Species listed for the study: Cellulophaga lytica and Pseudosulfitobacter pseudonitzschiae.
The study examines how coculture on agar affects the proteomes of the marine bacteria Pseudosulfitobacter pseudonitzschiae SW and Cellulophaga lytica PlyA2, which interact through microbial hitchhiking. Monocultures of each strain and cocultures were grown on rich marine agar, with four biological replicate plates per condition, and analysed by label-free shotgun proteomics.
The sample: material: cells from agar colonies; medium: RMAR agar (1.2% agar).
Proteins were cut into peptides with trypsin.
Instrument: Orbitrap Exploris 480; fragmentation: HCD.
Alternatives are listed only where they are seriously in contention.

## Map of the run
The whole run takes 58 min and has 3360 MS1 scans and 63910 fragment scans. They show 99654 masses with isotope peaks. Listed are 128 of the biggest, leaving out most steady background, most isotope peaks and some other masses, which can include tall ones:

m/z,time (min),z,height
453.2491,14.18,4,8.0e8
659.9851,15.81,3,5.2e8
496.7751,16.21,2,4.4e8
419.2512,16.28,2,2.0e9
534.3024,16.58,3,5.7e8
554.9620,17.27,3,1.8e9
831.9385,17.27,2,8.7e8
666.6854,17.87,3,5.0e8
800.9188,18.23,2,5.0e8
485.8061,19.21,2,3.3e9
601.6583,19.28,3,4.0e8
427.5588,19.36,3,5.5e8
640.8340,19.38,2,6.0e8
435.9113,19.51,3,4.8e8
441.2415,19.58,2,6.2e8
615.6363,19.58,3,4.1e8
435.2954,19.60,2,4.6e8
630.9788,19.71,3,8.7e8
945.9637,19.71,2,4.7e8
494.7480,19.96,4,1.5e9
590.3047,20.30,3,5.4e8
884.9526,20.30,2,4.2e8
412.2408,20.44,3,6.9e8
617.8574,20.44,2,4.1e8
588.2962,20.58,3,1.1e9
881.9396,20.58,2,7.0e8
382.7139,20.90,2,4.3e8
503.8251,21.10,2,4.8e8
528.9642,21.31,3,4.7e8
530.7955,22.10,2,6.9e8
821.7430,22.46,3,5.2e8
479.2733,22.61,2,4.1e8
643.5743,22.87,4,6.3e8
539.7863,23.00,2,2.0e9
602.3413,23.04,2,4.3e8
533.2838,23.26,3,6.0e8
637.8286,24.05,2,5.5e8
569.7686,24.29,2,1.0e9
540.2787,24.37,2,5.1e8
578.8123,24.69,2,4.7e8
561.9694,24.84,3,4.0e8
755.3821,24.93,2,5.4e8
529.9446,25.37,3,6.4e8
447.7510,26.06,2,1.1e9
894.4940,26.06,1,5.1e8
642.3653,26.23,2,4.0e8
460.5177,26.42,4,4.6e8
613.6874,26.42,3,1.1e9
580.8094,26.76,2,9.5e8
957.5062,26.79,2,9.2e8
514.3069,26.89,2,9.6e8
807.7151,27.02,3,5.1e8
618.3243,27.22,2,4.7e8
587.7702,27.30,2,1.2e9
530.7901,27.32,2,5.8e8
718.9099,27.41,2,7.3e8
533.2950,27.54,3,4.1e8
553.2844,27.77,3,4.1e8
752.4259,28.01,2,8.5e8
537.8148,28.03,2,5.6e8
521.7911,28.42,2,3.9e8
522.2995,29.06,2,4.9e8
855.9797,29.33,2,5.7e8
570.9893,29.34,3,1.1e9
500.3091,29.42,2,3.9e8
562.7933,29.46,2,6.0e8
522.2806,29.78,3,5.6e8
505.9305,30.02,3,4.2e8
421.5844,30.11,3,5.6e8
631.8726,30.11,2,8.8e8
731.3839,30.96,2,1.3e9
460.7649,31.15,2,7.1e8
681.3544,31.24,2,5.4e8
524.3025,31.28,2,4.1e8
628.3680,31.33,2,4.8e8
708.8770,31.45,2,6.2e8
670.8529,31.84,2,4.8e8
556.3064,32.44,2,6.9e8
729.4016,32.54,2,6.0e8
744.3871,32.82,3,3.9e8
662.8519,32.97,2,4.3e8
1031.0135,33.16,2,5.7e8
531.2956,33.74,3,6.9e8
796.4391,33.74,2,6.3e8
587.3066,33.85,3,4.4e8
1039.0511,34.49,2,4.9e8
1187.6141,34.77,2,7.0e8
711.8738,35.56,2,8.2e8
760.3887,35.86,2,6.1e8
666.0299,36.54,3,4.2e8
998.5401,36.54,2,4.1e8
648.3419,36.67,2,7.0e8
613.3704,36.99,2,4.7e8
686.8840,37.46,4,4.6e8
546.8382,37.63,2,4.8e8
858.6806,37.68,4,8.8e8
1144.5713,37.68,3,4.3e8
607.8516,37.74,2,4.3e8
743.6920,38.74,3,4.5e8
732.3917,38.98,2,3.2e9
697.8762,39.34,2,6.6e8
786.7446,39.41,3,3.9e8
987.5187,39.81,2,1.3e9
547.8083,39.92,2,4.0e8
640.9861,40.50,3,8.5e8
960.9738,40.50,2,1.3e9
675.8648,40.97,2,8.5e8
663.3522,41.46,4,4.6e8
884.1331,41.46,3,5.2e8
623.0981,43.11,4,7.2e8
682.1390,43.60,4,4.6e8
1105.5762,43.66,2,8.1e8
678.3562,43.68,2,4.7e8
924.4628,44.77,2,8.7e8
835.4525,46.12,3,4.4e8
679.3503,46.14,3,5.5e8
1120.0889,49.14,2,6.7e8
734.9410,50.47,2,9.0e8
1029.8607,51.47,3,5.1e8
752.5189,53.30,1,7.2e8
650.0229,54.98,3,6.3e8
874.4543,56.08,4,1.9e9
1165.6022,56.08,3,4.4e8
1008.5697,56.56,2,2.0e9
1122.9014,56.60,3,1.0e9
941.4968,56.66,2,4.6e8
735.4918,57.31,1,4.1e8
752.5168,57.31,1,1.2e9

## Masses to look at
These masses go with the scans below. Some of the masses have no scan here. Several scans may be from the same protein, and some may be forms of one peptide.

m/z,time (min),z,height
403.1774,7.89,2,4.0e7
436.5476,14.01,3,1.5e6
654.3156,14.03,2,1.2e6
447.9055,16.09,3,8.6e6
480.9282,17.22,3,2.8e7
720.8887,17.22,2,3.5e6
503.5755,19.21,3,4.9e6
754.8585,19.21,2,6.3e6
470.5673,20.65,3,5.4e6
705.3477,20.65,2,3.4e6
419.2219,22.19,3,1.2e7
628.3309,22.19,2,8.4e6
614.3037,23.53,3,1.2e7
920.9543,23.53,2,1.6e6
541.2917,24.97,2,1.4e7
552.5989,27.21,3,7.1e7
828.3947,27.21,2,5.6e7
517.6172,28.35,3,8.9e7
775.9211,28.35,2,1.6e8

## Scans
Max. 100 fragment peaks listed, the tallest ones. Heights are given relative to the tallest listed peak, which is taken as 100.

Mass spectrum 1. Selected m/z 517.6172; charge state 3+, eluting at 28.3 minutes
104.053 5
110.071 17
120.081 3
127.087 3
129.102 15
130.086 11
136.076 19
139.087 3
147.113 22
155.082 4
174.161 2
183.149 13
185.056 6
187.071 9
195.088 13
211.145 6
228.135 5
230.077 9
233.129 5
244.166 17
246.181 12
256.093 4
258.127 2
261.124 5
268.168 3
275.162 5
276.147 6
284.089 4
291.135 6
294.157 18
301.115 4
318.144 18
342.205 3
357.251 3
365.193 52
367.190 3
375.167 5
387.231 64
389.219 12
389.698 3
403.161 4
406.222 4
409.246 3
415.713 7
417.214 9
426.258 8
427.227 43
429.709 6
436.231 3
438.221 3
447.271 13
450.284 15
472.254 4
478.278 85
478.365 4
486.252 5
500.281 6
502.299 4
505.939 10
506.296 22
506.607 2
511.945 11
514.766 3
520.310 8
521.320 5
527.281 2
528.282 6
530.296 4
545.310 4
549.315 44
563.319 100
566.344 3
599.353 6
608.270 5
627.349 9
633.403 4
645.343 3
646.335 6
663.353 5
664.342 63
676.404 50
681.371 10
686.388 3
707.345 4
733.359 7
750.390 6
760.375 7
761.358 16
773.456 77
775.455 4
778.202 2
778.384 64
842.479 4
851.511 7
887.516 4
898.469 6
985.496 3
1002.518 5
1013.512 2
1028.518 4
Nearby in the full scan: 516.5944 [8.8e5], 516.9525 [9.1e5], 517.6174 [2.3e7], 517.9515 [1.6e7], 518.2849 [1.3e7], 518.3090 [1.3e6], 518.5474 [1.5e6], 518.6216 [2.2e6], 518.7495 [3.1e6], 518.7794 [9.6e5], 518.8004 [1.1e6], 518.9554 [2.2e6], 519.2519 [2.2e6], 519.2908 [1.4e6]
Proposed peptides: {"HGVAIADNPLGPYVK": "99%"}
From: Glycosyl hydrolase family 32 domain protein (Celly_0406, F0RIB5)
Ions assigned:
147.113: y1
246.181: y2
409.246: y3
506.296: y4
563.319: y5
676.404: y6
773.456: y7
387.231: y7²⁺
1002.518: y9
195.088: b2
294.157: b3
365.193: b4
478.278: b5
549.315: b6
275.162: b6²⁺
664.342: b7
778.384: b8
389.698: b8²⁺
438.221: b9²⁺
129.102: y1-H2O
130.086: y1-NH3
985.496: y9-NH3
528.282: y10-H2O²⁺
276.147: b3-H2O
646.335: b7-H2O
760.375: b8-H2O
761.358: b8-NH3
429.709: b9-NH3²⁺
486.252: b10-NH3²⁺
1028.518: b11-NH3
514.766: b11-NH3²⁺
450.284: a5
521.320: a6
750.390: a8
511.945: parent-NH3³⁺
127.087: int(GP-CO)
155.082: int(GP)
183.149: int(PL-CO)
187.071: int(AD)
211.145: int(PL)
228.135: int(GVA)
230.077: int(DN)
233.129: int(PY-CO)
261.124: int(PY)
268.168: int(PLG)
301.115: int(ADN)
318.144: int(GPY)
417.214: int(GPYV)
627.349: int(PLGPYV)
110.071: Imm-H
136.076: Imm-Y

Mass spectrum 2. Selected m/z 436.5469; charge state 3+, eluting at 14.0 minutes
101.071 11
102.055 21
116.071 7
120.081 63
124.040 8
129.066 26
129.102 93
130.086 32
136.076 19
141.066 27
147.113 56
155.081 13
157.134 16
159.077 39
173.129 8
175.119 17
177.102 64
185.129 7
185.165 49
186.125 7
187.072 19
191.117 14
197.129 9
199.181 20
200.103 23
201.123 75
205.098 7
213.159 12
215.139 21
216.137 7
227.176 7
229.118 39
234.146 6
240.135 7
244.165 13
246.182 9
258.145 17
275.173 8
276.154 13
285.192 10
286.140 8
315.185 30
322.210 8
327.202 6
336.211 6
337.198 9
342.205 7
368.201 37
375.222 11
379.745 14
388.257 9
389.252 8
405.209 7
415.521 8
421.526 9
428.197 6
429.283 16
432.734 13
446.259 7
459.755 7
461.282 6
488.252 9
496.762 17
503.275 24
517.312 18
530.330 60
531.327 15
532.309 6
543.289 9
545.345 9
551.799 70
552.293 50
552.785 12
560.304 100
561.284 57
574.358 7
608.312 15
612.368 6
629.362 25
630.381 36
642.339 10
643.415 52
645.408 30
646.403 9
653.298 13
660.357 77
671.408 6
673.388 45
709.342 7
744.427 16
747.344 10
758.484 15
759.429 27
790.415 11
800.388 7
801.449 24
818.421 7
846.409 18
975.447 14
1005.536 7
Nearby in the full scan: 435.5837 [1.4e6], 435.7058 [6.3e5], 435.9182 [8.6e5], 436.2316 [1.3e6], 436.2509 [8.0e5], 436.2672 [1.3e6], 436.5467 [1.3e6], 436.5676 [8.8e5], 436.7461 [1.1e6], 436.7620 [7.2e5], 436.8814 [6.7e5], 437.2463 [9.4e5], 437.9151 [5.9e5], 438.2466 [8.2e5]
Proposed peptides: {"GEEQDRFAVEK": "99%"}
From: Glycosyl hydrolase family 32 domain protein (Celly_0406, F0RIB5)
Ions assigned:
147.113: y1
276.154: y2
375.222: y3
446.259: y4
432.734: y7²⁺
496.762: y8²⁺
561.284: y9²⁺
187.072: b2
129.102: y1-H2O
130.086: y1-NH3
258.145: y2-H2O
488.252: y8-NH3²⁺
159.077: a2
101.071: Imm-Q
102.055: Imm-E
120.081: Imm-F
Looks chimeric with: AGAIGDIQK [z=2] - b2 129.066, b3 200.103, y2 275.173, y3 388.257, y5 560.304, y6 673.388, y7 744.427, y8 801.449

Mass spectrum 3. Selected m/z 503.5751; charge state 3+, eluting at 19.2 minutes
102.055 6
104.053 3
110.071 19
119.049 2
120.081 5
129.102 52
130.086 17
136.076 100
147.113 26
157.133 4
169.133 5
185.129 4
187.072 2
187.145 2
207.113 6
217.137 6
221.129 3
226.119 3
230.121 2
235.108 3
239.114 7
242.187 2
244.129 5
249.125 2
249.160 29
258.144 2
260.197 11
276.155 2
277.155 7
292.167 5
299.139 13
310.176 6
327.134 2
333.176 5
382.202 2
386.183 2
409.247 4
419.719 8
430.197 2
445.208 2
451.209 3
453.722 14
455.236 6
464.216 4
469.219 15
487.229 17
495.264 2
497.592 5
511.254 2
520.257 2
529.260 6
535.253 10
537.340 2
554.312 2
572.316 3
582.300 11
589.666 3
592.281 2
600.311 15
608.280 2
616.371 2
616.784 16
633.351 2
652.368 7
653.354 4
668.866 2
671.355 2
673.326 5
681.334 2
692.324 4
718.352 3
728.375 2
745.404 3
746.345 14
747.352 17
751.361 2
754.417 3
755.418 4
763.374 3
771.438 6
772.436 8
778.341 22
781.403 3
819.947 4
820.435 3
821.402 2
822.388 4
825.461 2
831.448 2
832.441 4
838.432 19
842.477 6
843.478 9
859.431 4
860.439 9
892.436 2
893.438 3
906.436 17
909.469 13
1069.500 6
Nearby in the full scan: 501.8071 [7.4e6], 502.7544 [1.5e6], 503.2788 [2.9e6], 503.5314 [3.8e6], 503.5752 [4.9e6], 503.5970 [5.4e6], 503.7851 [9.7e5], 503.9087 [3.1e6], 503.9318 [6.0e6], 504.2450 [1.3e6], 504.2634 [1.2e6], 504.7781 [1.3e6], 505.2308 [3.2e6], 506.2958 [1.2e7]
Proposed peptides: {"YLYYKGEQMGEK": "99%"}
From: Glycosyl hydrolase family 32 domain protein (Celly_0406, F0RIB5)
Ions assigned:
147.113: y1
276.155: y2
333.176: y3
464.216: y4
592.281: y5
778.341: y7
906.436: y8
453.722: y8²⁺
1069.500: y9
535.253: y9²⁺
616.784: y10²⁺
673.326: y11²⁺
277.155: b2
129.102: y1-H2O
130.086: y1-NH3
258.144: y2-H2O
445.208: y8-NH3²⁺
608.280: b10-H2O²⁺
249.160: a2
102.055: Imm-E
104.053: Imm-M
136.076: Imm-Y

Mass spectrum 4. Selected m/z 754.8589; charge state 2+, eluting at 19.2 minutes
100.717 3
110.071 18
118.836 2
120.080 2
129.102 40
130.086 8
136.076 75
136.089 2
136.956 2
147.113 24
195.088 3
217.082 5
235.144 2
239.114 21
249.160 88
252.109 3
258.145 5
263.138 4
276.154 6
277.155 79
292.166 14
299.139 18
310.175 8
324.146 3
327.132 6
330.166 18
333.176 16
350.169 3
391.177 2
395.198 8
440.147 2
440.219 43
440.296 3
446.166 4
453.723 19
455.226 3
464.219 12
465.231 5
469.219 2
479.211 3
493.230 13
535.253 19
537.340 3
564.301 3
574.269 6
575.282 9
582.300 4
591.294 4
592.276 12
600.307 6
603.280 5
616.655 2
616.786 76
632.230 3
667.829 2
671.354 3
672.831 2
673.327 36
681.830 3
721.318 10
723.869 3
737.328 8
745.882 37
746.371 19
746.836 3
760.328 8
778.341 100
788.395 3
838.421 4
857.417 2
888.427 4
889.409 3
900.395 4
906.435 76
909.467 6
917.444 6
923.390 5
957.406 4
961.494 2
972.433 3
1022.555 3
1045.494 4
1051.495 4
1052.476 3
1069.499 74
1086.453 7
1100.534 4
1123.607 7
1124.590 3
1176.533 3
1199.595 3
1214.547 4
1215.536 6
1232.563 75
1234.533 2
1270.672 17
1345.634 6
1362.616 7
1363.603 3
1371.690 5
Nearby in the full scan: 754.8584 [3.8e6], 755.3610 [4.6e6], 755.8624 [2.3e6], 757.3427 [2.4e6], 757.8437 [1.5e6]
The same neutral mass as scan 3, at another charge and at about the same time. Recurring here: scan 3's y5, y7, y8, y8²⁺, y9, y9²⁺, y10²⁺ and y11²⁺.
Proposed peptides: {"YLYYKGEQMGEK": "99%"}
From: Glycosyl hydrolase family 32 domain protein (Celly_0406, F0RIB5)
Ions assigned:
147.113: y1
276.154: y2
333.176: y3
464.219: y4
592.276: y5
721.318: y6
778.341: y7
906.435: y8
453.723: y8²⁺
1069.499: y9
535.253: y9²⁺
1232.563: y10
616.786: y10²⁺
1345.634: y11
673.327: y11²⁺
277.155: b2
440.219: b3
603.280: b4
788.395: b6
917.444: b7
1045.494: b8
1176.533: b9
1362.616: b11
129.102: y1-H2O
130.086: y1-NH3
258.145: y2-H2O
574.269: y5-H2O
760.328: y7-H2O
888.427: y8-H2O
889.409: y8-NH3
1051.495: y9-H2O
1052.476: y9-NH3
1214.547: y10-H2O
1215.536: b10-H2O
249.160: a2
575.282: a4
292.166: int(YK)
299.139: int(YY-CO)
327.132: int(YY)
455.226: int(YYK)
136.076: Imm-Y

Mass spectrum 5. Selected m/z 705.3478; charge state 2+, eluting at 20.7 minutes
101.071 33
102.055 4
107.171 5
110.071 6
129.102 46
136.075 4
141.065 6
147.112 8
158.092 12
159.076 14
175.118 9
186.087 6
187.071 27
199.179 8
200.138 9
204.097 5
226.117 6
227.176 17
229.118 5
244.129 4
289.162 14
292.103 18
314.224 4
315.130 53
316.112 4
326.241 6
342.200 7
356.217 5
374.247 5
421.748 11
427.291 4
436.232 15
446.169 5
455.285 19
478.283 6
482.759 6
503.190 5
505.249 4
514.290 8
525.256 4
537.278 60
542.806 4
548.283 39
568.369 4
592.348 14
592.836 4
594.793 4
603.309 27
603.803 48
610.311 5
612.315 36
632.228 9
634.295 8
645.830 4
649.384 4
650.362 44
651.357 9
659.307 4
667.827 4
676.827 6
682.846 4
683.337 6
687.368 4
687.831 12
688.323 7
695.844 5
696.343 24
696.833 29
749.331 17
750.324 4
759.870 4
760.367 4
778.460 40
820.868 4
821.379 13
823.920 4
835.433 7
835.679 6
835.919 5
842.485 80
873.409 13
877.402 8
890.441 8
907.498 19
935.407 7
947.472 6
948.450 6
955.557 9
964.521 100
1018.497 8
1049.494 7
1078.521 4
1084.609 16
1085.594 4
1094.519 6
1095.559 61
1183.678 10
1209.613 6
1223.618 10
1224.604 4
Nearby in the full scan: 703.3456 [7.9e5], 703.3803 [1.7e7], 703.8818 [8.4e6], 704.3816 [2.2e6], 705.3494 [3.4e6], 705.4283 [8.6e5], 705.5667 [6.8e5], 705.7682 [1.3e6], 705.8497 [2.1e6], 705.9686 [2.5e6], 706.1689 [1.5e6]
Proposed peptides: {"GEQMGEKITFGGR": "99%"}
From: Glycosyl hydrolase family 32 domain protein (Celly_0406, F0RIB5)
Ions assigned:
175.118: y1
289.162: y3
436.232: y4
537.278: y5
650.362: y6
778.460: y7
907.498: y8
964.521: y9
482.759: y9²⁺
1095.559: y10
548.283: y10²⁺
1223.618: y11
612.315: y11²⁺
676.827: y12²⁺
187.071: b2
315.130: b3
446.169: b4
503.190: b5
632.228: b6
873.409: b8
158.092: y1-NH3
1078.521: y10-NH3
603.309: y11-H2O²⁺
603.803: y11-NH3²⁺
667.827: y12-H2O²⁺
159.076: a2
696.343: parent-H2O²⁺
696.833: parent-NH3²⁺
101.071: Imm-Q
102.055: Imm-E

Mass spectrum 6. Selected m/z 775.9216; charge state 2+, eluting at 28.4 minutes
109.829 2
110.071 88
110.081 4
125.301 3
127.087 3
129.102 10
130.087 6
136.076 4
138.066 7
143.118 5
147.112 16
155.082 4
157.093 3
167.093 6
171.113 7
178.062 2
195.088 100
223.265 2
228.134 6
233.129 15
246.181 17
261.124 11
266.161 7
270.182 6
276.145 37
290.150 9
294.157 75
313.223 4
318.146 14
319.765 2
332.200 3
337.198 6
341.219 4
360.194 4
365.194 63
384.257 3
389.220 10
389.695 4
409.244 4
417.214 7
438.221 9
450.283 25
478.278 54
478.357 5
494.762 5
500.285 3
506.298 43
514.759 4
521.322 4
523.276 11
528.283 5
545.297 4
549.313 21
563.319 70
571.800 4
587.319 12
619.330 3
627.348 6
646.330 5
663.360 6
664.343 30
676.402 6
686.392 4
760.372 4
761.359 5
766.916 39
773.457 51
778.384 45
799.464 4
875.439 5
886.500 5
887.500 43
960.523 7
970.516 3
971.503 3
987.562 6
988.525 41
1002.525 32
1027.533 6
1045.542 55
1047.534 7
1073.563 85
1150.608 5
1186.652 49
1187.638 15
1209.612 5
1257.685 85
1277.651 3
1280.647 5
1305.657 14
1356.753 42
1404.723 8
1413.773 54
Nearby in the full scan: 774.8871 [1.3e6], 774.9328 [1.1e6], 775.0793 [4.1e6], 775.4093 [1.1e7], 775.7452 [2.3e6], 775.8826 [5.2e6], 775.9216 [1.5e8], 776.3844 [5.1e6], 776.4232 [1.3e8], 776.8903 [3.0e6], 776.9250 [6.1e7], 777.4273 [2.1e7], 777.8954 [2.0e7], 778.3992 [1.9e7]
Same neutral mass as scan 1, at another charge and at about the same time. Recurring here: that scan's y1, y2, y3, y4, y5, y6, y7 and y9.
Proposed peptides: {"HGVAIADNPLGPYVK": "99%"}
From: Glycosyl hydrolase family 32 domain protein (Celly_0406, F0RIB5)
Ions assigned:
147.112: y1
246.181: y2
409.244: y3
506.298: y4
563.319: y5
676.402: y6
773.457: y7
887.500: y8
1002.525: y9
1073.563: y10
1186.652: y11
1257.685: y12
1356.753: y13
1413.773: y14
195.088: b2
294.157: b3
365.194: b4
478.278: b5
549.313: b6
664.343: b7
778.384: b8
389.695: b8²⁺
875.439: b9
438.221: b9²⁺
988.525: b10
494.762: b10²⁺
1045.542: b11
523.276: b11²⁺
571.800: b12²⁺
1305.657: b13
1404.723: b14
129.102: y1-H2O
130.087: y1-NH3
528.283: y10-H2O²⁺
276.145: b3-H2O
646.330: b7-H2O
760.372: b8-H2O
761.359: b8-NH3
970.516: b10-H2O
971.503: b10-NH3
1027.533: b11-H2O
514.759: b11-NH3²⁺
167.093: a2
266.161: a3
337.198: a4
450.283: a5
521.322: a6
960.523: a10
766.916: parent-H2O²⁺
127.087: int(GP-CO)
143.118: int(VA-CO)
155.082: int(GP)
171.113: int(VA)
228.134: int(GVA)
233.129: int(PY-CO)
261.124: int(PY)
318.146: int(GPY)
341.219: int(GVAI)
360.194: int(PYV)
417.214: int(GPYV)
627.348: int(PLGPYV)
110.071: Imm-H
136.076: Imm-Y

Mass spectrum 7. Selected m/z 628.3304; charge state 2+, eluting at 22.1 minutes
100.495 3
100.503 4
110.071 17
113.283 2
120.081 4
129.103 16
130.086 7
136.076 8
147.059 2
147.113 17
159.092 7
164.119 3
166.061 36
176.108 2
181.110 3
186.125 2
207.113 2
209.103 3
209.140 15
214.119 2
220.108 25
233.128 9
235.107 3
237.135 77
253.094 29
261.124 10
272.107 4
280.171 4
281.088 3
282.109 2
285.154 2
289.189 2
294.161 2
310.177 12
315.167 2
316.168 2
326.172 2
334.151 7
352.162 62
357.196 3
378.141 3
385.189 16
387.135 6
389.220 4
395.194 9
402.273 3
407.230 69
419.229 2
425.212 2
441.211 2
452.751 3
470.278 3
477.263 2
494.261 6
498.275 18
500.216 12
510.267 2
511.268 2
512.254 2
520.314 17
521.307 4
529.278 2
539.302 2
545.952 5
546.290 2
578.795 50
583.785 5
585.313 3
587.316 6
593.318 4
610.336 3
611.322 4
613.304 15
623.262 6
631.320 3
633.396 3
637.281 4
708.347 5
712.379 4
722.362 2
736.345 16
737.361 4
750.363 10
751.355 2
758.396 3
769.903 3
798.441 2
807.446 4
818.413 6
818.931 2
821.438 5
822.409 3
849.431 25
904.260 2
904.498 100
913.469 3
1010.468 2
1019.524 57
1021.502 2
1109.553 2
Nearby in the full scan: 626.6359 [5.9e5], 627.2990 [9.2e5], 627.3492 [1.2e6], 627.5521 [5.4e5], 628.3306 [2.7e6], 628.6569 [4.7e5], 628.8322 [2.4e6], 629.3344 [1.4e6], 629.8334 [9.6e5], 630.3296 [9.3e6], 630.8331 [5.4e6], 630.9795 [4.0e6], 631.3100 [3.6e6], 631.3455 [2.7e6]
Proposed peptides: {"VHDPC[+71.0371]ILPYK": "90%"}
From: Glycosyl hydrolase family 32 domain protein (Celly_0406, F0RIB5)
Ions assigned:
147.113: y1
310.177: y2
407.230: y3
520.314: y4
633.396: y5
807.446: y6
904.498: y7
452.751: y7²⁺
1019.524: y8
510.267: y8²⁺
578.795: y9²⁺
237.135: b2
352.162: b3
623.262: b5
736.345: b6
849.431: b7
1109.553: b9
129.103: y1-H2O
130.086: y1-NH3
389.220: y3-H2O
334.151: b3-H2O
209.140: a2
708.347: a6
821.438: a7
233.128: int(PY-CO)
253.094: int(HD)
261.124: int(PY)
272.107: int(PC[+71.0371])
385.189: int(PC[+71.0371]I)
387.135: int(DPC[+71.0371])
498.275: int(PC[+71.0371]IL)
500.216: int(DPC[+71.0371]I)
758.396: int(PC[+71.0371]ILPY)
110.071: Imm-H
136.076: Imm-Y

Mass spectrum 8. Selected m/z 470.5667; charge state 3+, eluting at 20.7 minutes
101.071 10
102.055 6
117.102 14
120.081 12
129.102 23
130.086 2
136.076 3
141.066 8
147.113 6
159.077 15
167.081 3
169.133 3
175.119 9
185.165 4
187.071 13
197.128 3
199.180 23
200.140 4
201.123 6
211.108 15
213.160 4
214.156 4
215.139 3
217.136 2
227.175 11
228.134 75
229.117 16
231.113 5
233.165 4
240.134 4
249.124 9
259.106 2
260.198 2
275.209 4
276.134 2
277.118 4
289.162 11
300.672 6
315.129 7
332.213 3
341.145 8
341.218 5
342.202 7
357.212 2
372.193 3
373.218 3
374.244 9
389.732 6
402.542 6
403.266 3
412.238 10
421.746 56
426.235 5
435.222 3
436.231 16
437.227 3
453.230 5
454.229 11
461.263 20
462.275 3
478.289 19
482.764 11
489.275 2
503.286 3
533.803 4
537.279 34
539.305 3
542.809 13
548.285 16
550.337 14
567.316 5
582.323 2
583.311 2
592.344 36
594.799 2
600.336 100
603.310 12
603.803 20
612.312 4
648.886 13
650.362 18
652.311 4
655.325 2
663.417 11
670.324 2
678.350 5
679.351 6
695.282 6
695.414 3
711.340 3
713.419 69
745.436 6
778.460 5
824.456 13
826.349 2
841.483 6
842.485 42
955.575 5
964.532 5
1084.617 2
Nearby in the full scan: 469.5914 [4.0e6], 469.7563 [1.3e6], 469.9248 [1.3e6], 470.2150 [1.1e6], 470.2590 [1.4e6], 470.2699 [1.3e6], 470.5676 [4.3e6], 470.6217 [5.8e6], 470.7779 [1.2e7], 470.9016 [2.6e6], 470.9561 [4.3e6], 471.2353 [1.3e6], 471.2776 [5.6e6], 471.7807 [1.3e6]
The same neutral mass as scan 5, at another charge and at about the same time. The peaks in common include scan 5's y3, y4, y5, y6, y7, y9²⁺, y10²⁺ and y11²⁺.
Proposed peptides: {"GEQMGEKITFGGR": "99%"}
From: Glycosyl hydrolase family 32 domain protein (Celly_0406, F0RIB5)
Ions assigned:
175.119: y1
289.162: y3
436.231: y4
537.279: y5
650.362: y6
778.460: y7
389.732: y7²⁺
482.764: y9²⁺
548.285: y10²⁺
612.312: y11²⁺
187.071: b2
315.129: b3
603.310: y11-H2O²⁺
603.803: y11-NH3²⁺
159.077: a2
101.071: Imm-Q
102.055: Imm-E
120.081: Imm-F
Looks chimeric with: VQIPENIK [z=2] - y1 147.113, b2 228.134, y2 260.198, b3 341.218, y4 503.286, b5 567.316, y5 600.336, y6 713.419, y7 841.483

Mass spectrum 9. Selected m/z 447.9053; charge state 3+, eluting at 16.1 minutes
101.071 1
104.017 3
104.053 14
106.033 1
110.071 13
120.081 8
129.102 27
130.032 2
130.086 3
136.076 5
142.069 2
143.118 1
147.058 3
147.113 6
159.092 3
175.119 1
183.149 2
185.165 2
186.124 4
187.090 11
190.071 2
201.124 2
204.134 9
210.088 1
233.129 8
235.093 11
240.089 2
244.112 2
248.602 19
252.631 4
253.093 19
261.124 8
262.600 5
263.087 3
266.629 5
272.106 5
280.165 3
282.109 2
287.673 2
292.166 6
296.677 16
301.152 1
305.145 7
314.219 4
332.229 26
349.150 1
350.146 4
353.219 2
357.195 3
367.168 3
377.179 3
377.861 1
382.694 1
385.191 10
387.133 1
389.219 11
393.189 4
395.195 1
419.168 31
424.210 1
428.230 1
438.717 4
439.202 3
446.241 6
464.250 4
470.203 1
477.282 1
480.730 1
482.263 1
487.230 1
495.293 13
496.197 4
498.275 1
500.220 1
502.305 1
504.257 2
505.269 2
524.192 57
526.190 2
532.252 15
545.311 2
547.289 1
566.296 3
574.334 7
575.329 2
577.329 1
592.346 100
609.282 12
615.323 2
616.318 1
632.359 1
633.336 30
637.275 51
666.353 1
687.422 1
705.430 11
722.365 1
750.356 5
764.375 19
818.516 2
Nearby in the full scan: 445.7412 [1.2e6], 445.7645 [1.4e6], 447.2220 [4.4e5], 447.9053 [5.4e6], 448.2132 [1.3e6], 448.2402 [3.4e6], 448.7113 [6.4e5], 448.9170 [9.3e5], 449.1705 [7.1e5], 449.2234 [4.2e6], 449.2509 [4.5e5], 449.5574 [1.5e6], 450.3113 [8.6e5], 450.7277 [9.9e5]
Proposed peptides: {"HDPC[+71.0371]ILPYKGK": "90%"}
From: Glycosyl hydrolase family 32 domain protein (Celly_0406, F0RIB5)
Ions assigned:
147.113: y1
204.134: y2
332.229: y3
495.293: y4
592.346: y5
296.677: y5²⁺
705.430: y6
353.219: y6²⁺
818.516: y7
545.311: y9²⁺
253.093: b2
350.146: b3
524.192: b4
262.600: b4²⁺
637.275: b5
750.356: b6
424.210: b7²⁺
129.102: y1-H2O
130.086: y1-NH3
186.124: y2-H2O
314.219: y3-H2O
477.282: y4-H2O
496.197: a4
609.282: a5
722.365: a6
233.129: int(PY-CO)
244.112: int(PC[+71.0371]-CO)
261.124: int(PY)
272.106: int(PC[+71.0371])
292.166: int(YK)
385.191: int(PC[+71.0371]I)
387.133: int(DPC[+71.0371])
389.219: int(PYK)
446.241: int(PYKG)
498.275: int(PC[+71.0371]IL)
500.220: int(DPC[+71.0371]I)
502.305: int(LPYK)
110.071: Imm-H
136.076: Imm-Y

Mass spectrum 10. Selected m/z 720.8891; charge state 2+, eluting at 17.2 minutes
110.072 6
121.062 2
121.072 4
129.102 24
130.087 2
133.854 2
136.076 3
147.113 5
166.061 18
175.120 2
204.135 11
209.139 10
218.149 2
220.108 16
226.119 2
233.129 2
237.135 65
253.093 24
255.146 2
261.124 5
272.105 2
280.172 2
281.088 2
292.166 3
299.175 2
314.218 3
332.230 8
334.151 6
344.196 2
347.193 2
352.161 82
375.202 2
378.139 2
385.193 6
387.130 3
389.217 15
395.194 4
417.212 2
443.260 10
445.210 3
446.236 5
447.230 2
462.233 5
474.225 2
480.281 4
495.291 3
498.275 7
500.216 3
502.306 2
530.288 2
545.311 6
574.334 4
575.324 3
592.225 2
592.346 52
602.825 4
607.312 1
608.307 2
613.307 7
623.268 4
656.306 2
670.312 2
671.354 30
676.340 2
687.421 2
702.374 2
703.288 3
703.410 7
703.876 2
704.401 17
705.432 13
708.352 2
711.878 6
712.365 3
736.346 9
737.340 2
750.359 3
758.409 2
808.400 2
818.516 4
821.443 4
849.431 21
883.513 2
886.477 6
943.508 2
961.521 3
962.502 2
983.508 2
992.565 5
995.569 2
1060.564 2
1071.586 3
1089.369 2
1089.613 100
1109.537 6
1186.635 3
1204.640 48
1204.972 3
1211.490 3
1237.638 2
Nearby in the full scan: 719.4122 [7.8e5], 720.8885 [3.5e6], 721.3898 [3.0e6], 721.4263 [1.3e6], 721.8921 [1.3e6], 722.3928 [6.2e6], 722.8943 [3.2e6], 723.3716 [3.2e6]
Relative to scan 9, the neutral mass is about 99.07 Da heavier. Shared peaks include scan 9's y1, y2, y3, y4, y5, y6, y7 and y9²⁺. Shifted by that mass: that scan's b2 to 352.161 (b3 here), b4 to 623.268 (b5 here), b5 to 736.346 (b6 here), b6 to 849.431 (b7 here).
Proposed peptides: {"VHDPC[+71.0371]ILPYKGK": "90%"}
From: Glycosyl hydrolase family 32 domain protein (Celly_0406, F0RIB5)
Ions assigned:
147.113: y1
204.135: y2
332.230: y3
495.291: y4
592.346: y5
705.432: y6
818.516: y7
992.565: y8
1089.613: y9
545.311: y9²⁺
1204.640: y10
602.825: y10²⁺
671.354: y11²⁺
237.135: b2
352.161: b3
623.268: b5
736.346: b6
849.431: b7
1109.537: b9
1237.638: b10
129.102: y1-H2O
130.087: y1-NH3
314.218: y3-H2O
575.324: y5-NH3
1186.635: y10-H2O
334.151: b3-H2O
209.139: a2
708.352: a6
711.878: parent-H2O²⁺
233.129: int(PY-CO)
253.093: int(HD)
261.124: int(PY)
272.105: int(PC[+71.0371])
292.166: int(YK)
385.193: int(PC[+71.0371]I)
389.217: int(PYK)
498.275: int(PC[+71.0371]IL)
500.216: int(DPC[+71.0371]I)
502.306: int(LPYK)
110.072: Imm-H
136.076: Imm-Y

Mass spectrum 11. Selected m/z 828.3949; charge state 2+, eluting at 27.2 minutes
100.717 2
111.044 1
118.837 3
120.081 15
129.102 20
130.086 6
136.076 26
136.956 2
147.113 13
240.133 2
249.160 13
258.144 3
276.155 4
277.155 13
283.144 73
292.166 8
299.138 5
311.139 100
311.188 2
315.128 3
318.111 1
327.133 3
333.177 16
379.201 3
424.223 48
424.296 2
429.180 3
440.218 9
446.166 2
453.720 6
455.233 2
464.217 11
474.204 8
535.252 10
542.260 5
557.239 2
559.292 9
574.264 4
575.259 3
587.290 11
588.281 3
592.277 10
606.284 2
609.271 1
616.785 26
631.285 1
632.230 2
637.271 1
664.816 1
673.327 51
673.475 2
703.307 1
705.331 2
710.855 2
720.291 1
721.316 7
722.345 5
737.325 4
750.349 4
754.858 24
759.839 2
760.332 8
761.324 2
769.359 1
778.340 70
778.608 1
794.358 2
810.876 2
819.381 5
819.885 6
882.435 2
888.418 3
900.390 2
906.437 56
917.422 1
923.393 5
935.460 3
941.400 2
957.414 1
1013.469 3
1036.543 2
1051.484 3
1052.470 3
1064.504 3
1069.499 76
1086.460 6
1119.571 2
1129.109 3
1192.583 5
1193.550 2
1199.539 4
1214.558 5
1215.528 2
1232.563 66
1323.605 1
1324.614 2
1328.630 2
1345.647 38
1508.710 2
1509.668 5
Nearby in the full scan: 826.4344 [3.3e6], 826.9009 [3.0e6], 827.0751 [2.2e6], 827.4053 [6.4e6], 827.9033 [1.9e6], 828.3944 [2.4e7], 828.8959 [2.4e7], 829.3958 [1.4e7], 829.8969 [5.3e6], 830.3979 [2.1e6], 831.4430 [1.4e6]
Relative to scan 3, the neutral mass is about 147.07 Da heavier. Recurring here: that scan's y5, y7, y8, y8²⁺, y9, y9²⁺, y10²⁺ and y11²⁺. Shifted by that mass: scan 3's b2 to 424.223 (b3 here).
Proposed peptides: {"FYLYYKGEQMGEK": "99%"}
From: Glycosyl hydrolase family 32 domain protein (Celly_0406, F0RIB5)
Ions assigned:
147.113: y1
276.155: y2
333.177: y3
464.217: y4
592.277: y5
721.316: y6
778.340: y7
906.437: y8
453.720: y8²⁺
1069.499: y9
535.252: y9²⁺
1232.563: y10
616.785: y10²⁺
1345.647: y11
673.327: y11²⁺
1508.710: y12
754.858: y12²⁺
311.139: b2
424.223: b3
587.290: b4
750.349: b5
935.460: b7
1064.504: b8
1323.605: b10
1509.668: b12
129.102: y1-H2O
130.086: y1-NH3
258.144: y2-H2O
574.264: y5-H2O
703.307: y6-H2O
760.332: y7-H2O
888.418: y8-H2O
1051.484: y9-H2O
1052.470: y9-NH3
1214.558: y10-H2O
1215.528: y10-NH3
1328.630: y11-NH3
664.816: y11-NH3²⁺
283.144: a2
559.292: a4
819.381: parent-H2O²⁺
819.885: parent-NH3²⁺
249.160: int(YL-CO)
277.155: int(YL)
292.166: int(YK)
299.138: int(YY-CO)
315.128: int(GEQ)
318.111: int(MGE)
327.133: int(YY)
440.218: int(YLY)
455.233: int(YYK)
120.081: Imm-F
136.076: Imm-Y
1324.614: b10 isotope

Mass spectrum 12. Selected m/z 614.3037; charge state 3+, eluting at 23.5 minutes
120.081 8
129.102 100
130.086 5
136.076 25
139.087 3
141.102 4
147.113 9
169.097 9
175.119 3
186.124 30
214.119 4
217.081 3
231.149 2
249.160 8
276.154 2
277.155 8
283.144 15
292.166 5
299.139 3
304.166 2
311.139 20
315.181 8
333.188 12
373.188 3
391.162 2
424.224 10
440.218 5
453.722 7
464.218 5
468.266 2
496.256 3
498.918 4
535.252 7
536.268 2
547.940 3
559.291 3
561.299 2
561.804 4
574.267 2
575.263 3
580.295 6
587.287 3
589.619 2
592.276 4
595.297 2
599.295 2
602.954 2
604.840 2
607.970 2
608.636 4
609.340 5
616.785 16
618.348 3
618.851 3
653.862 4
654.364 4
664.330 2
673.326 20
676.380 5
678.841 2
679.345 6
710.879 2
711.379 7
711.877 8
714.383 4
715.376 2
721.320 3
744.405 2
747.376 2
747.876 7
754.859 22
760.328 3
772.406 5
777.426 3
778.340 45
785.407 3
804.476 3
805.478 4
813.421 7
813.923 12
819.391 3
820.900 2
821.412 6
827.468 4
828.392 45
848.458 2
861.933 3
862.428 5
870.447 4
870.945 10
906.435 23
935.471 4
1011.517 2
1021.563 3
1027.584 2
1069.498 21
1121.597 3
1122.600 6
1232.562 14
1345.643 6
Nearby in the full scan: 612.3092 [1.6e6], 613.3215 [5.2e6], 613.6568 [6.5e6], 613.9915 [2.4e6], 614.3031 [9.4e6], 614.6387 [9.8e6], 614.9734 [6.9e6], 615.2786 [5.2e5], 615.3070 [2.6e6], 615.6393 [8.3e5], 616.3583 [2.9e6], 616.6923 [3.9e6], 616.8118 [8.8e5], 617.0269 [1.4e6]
Relative to scan 11, the neutral mass is about 185.11 Da heavier. Shared peaks include scan 11's y8, y8²⁺, y9, y9²⁺, y10, y10²⁺, y11 and y11²⁺. Shifted by that mass: scan 11's b2 to 496.256 (b4 here), b3 to 609.340 (b5 here), b4 to 772.406 (b6 here), b5 to 935.471 (b7 here).
Proposed peptides: {"GKFYLYYKGEQMGEK": "99%"}
From: Glycosyl hydrolase family 32 domain protein (Celly_0406, F0RIB5)
Ions assigned:
147.113: y1
276.154: y2
464.218: y4
592.276: y5
721.320: y6
778.340: y7
906.435: y8
453.722: y8²⁺
1069.498: y9
535.252: y9²⁺
1232.562: y10
616.785: y10²⁺
1345.643: y11
673.326: y11²⁺
828.392: y13²⁺
595.297: y14³⁺
186.124: b2
333.188: b3
496.256: b4
609.340: b5
772.406: b6
935.471: b7
754.859: b12²⁺
129.102: y1-H2O
130.086: y1-NH3
574.267: y5-H2O
760.328: y7-H2O
819.391: y13-H2O²⁺
169.097: b2-NH3
315.181: b3-H2O
744.405: a6
249.160: int(YL-CO)
277.155: int(YL)
283.144: int(FY-CO)
292.166: int(YK)
311.139: int(FY)
424.224: int(FYL)
440.218: int(YLY)
587.287: int(FYLY)
120.081: Imm-F
136.076: Imm-Y

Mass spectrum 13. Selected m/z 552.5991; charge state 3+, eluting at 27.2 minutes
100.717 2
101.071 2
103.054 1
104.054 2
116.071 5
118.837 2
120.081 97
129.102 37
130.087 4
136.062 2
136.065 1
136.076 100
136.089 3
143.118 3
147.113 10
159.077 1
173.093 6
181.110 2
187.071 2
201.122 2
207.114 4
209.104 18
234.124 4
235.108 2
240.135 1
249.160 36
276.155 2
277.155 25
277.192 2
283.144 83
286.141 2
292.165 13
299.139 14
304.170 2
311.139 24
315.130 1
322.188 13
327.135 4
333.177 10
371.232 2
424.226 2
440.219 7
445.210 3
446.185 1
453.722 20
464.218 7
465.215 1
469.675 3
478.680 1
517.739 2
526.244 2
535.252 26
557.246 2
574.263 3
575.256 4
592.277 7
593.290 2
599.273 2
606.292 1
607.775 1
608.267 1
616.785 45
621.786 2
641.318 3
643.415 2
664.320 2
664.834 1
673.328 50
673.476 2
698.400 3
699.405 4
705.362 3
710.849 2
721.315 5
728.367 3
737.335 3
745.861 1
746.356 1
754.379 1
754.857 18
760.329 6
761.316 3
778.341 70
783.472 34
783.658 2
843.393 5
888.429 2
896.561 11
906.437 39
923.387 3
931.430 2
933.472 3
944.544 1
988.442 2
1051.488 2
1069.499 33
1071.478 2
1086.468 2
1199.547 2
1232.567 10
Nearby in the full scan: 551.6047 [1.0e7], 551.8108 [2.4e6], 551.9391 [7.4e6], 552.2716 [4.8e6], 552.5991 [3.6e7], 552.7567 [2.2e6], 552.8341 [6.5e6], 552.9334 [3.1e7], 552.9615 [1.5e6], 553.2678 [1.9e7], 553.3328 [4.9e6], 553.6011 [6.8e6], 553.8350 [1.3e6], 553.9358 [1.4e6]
Same neutral mass as scan 11, at another charge and at about the same time. Shared peaks include that scan's y8, y8²⁺, y9, y9²⁺, y10, y10²⁺, y11²⁺ and y12²⁺.
Proposed peptides: {"FYLYYKGEQMGEK": "99%"}
From: Glycosyl hydrolase family 32 domain protein (Celly_0406, F0RIB5)
Ions assigned:
147.113: y1
276.155: y2
333.177: y3
464.218: y4
592.277: y5
721.315: y6
778.341: y7
906.437: y8
453.722: y8²⁺
1069.499: y9
535.252: y9²⁺
1232.567: y10
616.785: y10²⁺
673.328: y11²⁺
754.857: y12²⁺
311.139: b2
424.226: b3
129.102: y1-H2O
130.087: y1-NH3
574.263: y5-H2O
575.256: y5-NH3
760.329: y7-H2O
761.316: y7-NH3
888.429: y8-H2O
445.210: y8-NH3²⁺
1051.488: y9-H2O
526.244: y9-H2O²⁺
607.775: y10-H2O²⁺
608.267: y10-NH3²⁺
664.320: y11-H2O²⁺
283.144: a2
159.077: int(GE-CO)
187.071: int(GE)
249.160: int(YL-CO)
277.155: int(YL)
292.165: int(YK)
299.139: int(YY-CO)
315.130: int(GEQ)
327.135: int(YY)
440.219: int(YLY)
101.071: Imm-Q
104.054: Imm-M
120.081: Imm-F
136.076: Imm-Y

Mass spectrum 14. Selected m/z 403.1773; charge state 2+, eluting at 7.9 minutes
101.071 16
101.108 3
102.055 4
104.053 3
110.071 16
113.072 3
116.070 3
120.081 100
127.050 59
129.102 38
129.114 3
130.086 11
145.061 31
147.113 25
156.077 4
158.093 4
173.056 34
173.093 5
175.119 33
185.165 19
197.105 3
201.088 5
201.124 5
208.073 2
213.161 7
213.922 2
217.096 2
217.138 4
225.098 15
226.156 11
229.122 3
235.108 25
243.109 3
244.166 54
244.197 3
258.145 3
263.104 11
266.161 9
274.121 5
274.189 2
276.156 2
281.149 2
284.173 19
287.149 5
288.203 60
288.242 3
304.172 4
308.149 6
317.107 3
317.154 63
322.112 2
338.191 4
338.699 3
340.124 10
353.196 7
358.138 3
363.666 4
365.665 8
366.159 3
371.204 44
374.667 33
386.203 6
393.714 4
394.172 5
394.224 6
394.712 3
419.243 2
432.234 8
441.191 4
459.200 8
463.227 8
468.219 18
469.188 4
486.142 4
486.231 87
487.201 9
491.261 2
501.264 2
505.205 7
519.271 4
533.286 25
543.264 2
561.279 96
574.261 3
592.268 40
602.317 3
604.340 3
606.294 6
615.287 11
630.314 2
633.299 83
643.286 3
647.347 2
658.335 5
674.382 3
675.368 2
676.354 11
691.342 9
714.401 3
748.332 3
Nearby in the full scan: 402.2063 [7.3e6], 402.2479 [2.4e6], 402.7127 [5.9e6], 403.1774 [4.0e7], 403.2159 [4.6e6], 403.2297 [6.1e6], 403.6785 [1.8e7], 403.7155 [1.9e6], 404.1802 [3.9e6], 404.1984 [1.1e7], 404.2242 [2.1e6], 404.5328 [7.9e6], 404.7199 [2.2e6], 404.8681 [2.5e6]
Proposed peptides: {"GDFDSHK": "99%"}
From: Glycosyl hydrolase family 32 domain protein (Celly_0406, F0RIB5)
Ions assigned:
147.113: y1
284.173: y2
371.204: y3
486.231: y4
633.299: y5
317.154: y5²⁺
748.332: y6
374.667: y6²⁺
173.056: b2
129.102: y1-H2O
130.086: y1-NH3
266.161: y2-H2O
353.196: y3-H2O
468.219: y4-H2O
235.108: y4-NH3²⁺
615.287: y5-H2O
308.149: y5-H2O²⁺
365.665: y6-H2O²⁺
145.061: a2
394.172: parent-H2O²⁺
197.105: int(SH-CO)
225.098: int(SH)
263.104: int(DF)
322.112: int(DSH-H2O)
340.124: int(DSH)
101.108: Imm-K
110.071: Imm-H
120.081: Imm-F

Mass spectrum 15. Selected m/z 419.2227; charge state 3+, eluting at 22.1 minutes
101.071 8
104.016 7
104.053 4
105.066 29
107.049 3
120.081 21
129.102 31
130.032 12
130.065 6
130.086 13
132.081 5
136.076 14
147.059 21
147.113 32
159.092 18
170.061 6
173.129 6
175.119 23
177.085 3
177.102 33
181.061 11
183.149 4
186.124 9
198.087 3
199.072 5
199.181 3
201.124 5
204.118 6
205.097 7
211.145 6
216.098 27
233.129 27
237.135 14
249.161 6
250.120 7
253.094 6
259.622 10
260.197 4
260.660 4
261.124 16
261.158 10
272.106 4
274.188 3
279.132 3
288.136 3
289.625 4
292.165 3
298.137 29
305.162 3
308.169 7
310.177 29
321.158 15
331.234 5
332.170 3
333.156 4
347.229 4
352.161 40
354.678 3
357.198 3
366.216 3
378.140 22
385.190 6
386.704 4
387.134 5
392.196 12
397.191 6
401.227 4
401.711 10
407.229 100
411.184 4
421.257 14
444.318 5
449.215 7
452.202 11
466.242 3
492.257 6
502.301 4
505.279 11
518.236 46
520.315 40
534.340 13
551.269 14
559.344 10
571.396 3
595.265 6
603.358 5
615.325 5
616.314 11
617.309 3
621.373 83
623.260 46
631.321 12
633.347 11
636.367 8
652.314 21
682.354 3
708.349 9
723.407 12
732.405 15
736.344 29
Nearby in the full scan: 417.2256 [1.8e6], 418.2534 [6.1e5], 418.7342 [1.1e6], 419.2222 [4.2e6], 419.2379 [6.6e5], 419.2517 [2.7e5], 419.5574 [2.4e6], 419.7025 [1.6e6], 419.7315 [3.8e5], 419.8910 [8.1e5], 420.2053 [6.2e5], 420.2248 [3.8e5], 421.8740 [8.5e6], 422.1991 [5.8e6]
The same neutral mass as scan 7, in a different charge state and at about the same time. The peaks in common include scan 7's b2, b3, b5, b6, y1, y2, y3 and y4.
Proposed peptides: {"VHDPC[+71.0371]ILPYK": "90%"}
From: Glycosyl hydrolase family 32 domain protein (Celly_0406, F0RIB5)
Ions assigned:
147.113: y1
310.177: y2
407.229: y3
204.118: y3²⁺
520.315: y4
260.660: y4²⁺
237.135: b2
352.161: b3
449.215: b4
623.260: b5
736.344: b6
129.102: y1-H2O
130.086: y1-NH3
292.165: y2-H2O
502.301: y4-H2O
595.265: a5
708.349: a6
385.190: int(PC[+71.0371]I)
387.134: int(DPC[+71.0371])
136.076: Imm-Y

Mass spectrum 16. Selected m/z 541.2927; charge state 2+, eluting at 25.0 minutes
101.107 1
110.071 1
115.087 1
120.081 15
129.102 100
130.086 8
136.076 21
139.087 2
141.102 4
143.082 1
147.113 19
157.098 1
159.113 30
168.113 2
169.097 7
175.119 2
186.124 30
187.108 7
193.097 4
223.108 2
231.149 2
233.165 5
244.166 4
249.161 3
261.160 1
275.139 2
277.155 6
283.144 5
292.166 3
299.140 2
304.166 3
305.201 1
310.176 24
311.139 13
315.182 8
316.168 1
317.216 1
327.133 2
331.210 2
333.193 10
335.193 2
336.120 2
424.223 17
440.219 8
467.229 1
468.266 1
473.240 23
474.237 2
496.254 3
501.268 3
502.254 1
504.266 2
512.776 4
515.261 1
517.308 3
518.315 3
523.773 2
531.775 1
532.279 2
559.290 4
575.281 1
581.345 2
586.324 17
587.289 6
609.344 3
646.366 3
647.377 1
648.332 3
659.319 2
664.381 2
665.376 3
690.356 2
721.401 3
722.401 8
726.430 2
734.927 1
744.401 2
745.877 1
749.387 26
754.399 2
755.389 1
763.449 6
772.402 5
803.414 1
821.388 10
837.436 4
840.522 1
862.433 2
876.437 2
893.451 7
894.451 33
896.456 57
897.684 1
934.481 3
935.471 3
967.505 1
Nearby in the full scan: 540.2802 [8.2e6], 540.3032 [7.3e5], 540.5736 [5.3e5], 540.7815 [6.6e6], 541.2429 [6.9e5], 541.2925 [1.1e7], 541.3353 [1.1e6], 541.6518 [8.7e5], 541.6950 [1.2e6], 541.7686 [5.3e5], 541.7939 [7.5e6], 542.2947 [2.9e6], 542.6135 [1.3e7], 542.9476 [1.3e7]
Relative to scan 12, this peptide measures about 759.32 Da lighter. Shared peaks include that scan's b2, b3, b4, b5, b6, b7 and y1. Shifted by that mass: scan 12's y9 to 310.176 (y2 here), y10 to 473.240 (y3 here), y11 to 586.324 (y4 here).
Proposed peptides: {"GKFYLYYK": "99%"}
From: Glycosyl hydrolase family 32 domain protein (Celly_0406, F0RIB5)
Ions assigned:
147.113: y1
310.176: y2
473.240: y3
586.324: y4
749.387: y5
896.456: y6
512.776: y7²⁺
186.124: b2
333.193: b3
496.254: b4
609.344: b5
772.402: b6
935.471: b7
129.102: y1-H2O
130.086: y1-NH3
292.166: y2-H2O
440.219: y6-NH3²⁺
504.266: y7-NH3²⁺
168.113: b2-H2O
169.097: b2-NH3
315.182: b3-H2O
316.168: b3-NH3
754.399: b6-H2O
305.201: a3
581.345: a5
532.279: parent-H2O²⁺
249.161: int(YL-CO)
277.155: int(YL)
283.144: int(FY-CO)
299.140: int(YY-CO)
311.139: int(FY)
327.133: int(YY)
424.223: int(FYL)
587.289: int(FYLY)
101.107: Imm-K
120.081: Imm-F
136.076: Imm-Y

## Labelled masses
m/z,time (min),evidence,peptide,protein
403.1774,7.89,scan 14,GDFDSHK,Glycosyl hydrolase family 32 domain protein (F0RIB5)
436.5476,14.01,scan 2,GEEQDRFAVEK,Glycosyl hydrolase family 32 domain protein (F0RIB5)
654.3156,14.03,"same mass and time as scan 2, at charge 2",GEEQDRFAVEK,Glycosyl hydrolase family 32 domain protein (F0RIB5)
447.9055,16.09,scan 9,HDPC[+71.0371]ILPYKGK,Glycosyl hydrolase family 32 domain protein (F0RIB5)
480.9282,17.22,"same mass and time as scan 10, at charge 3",VHDPC[+71.0371]ILPYKGK,Glycosyl hydrolase family 32 domain protein (F0RIB5)
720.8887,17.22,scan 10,VHDPC[+71.0371]ILPYKGK,Glycosyl hydrolase family 32 domain protein (F0RIB5)
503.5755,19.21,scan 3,YLYYKGEQMGEK,Glycosyl hydrolase family 32 domain protein (F0RIB5)
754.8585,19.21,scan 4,YLYYKGEQMGEK,Glycosyl hydrolase family 32 domain protein (F0RIB5)
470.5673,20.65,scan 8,GEQMGEKITFGGR,Glycosyl hydrolase family 32 domain protein (F0RIB5)
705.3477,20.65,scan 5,GEQMGEKITFGGR,Glycosyl hydrolase family 32 domain protein (F0RIB5)
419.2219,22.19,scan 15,VHDPC[+71.0371]ILPYK,Glycosyl hydrolase family 32 domain protein (F0RIB5)
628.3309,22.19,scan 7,VHDPC[+71.0371]ILPYK,Glycosyl hydrolase family 32 domain protein (F0RIB5)
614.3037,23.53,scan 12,GKFYLYYKGEQMGEK,Glycosyl hydrolase family 32 domain protein (F0RIB5)
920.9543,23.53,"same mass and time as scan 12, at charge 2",GKFYLYYKGEQMGEK,Glycosyl hydrolase family 32 domain protein (F0RIB5)
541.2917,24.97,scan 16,GKFYLYYK,Glycosyl hydrolase family 32 domain protein (F0RIB5)
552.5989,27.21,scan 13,FYLYYKGEQMGEK,Glycosyl hydrolase family 32 domain protein (F0RIB5)
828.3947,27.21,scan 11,FYLYYKGEQMGEK,Glycosyl hydrolase family 32 domain protein (F0RIB5)
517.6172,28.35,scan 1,HGVAIADNPLGPYVK,Glycosyl hydrolase family 32 domain protein (F0RIB5)
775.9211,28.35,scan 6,HGVAIADNPLGPYVK,Glycosyl hydrolase family 32 domain protein (F0RIB5)

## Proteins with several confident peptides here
- Scans 1, 2, 3, 4, 5, 6, 7, 8, 9, 10, 11, 12, 13, 14, 15 and 16: 11 peptides of Glycosyl hydrolase family 32 domain protein (Celly_0406, F0RIB5). These scans cover residues 231-241, 243-280 and 284-298 of its 408 residues.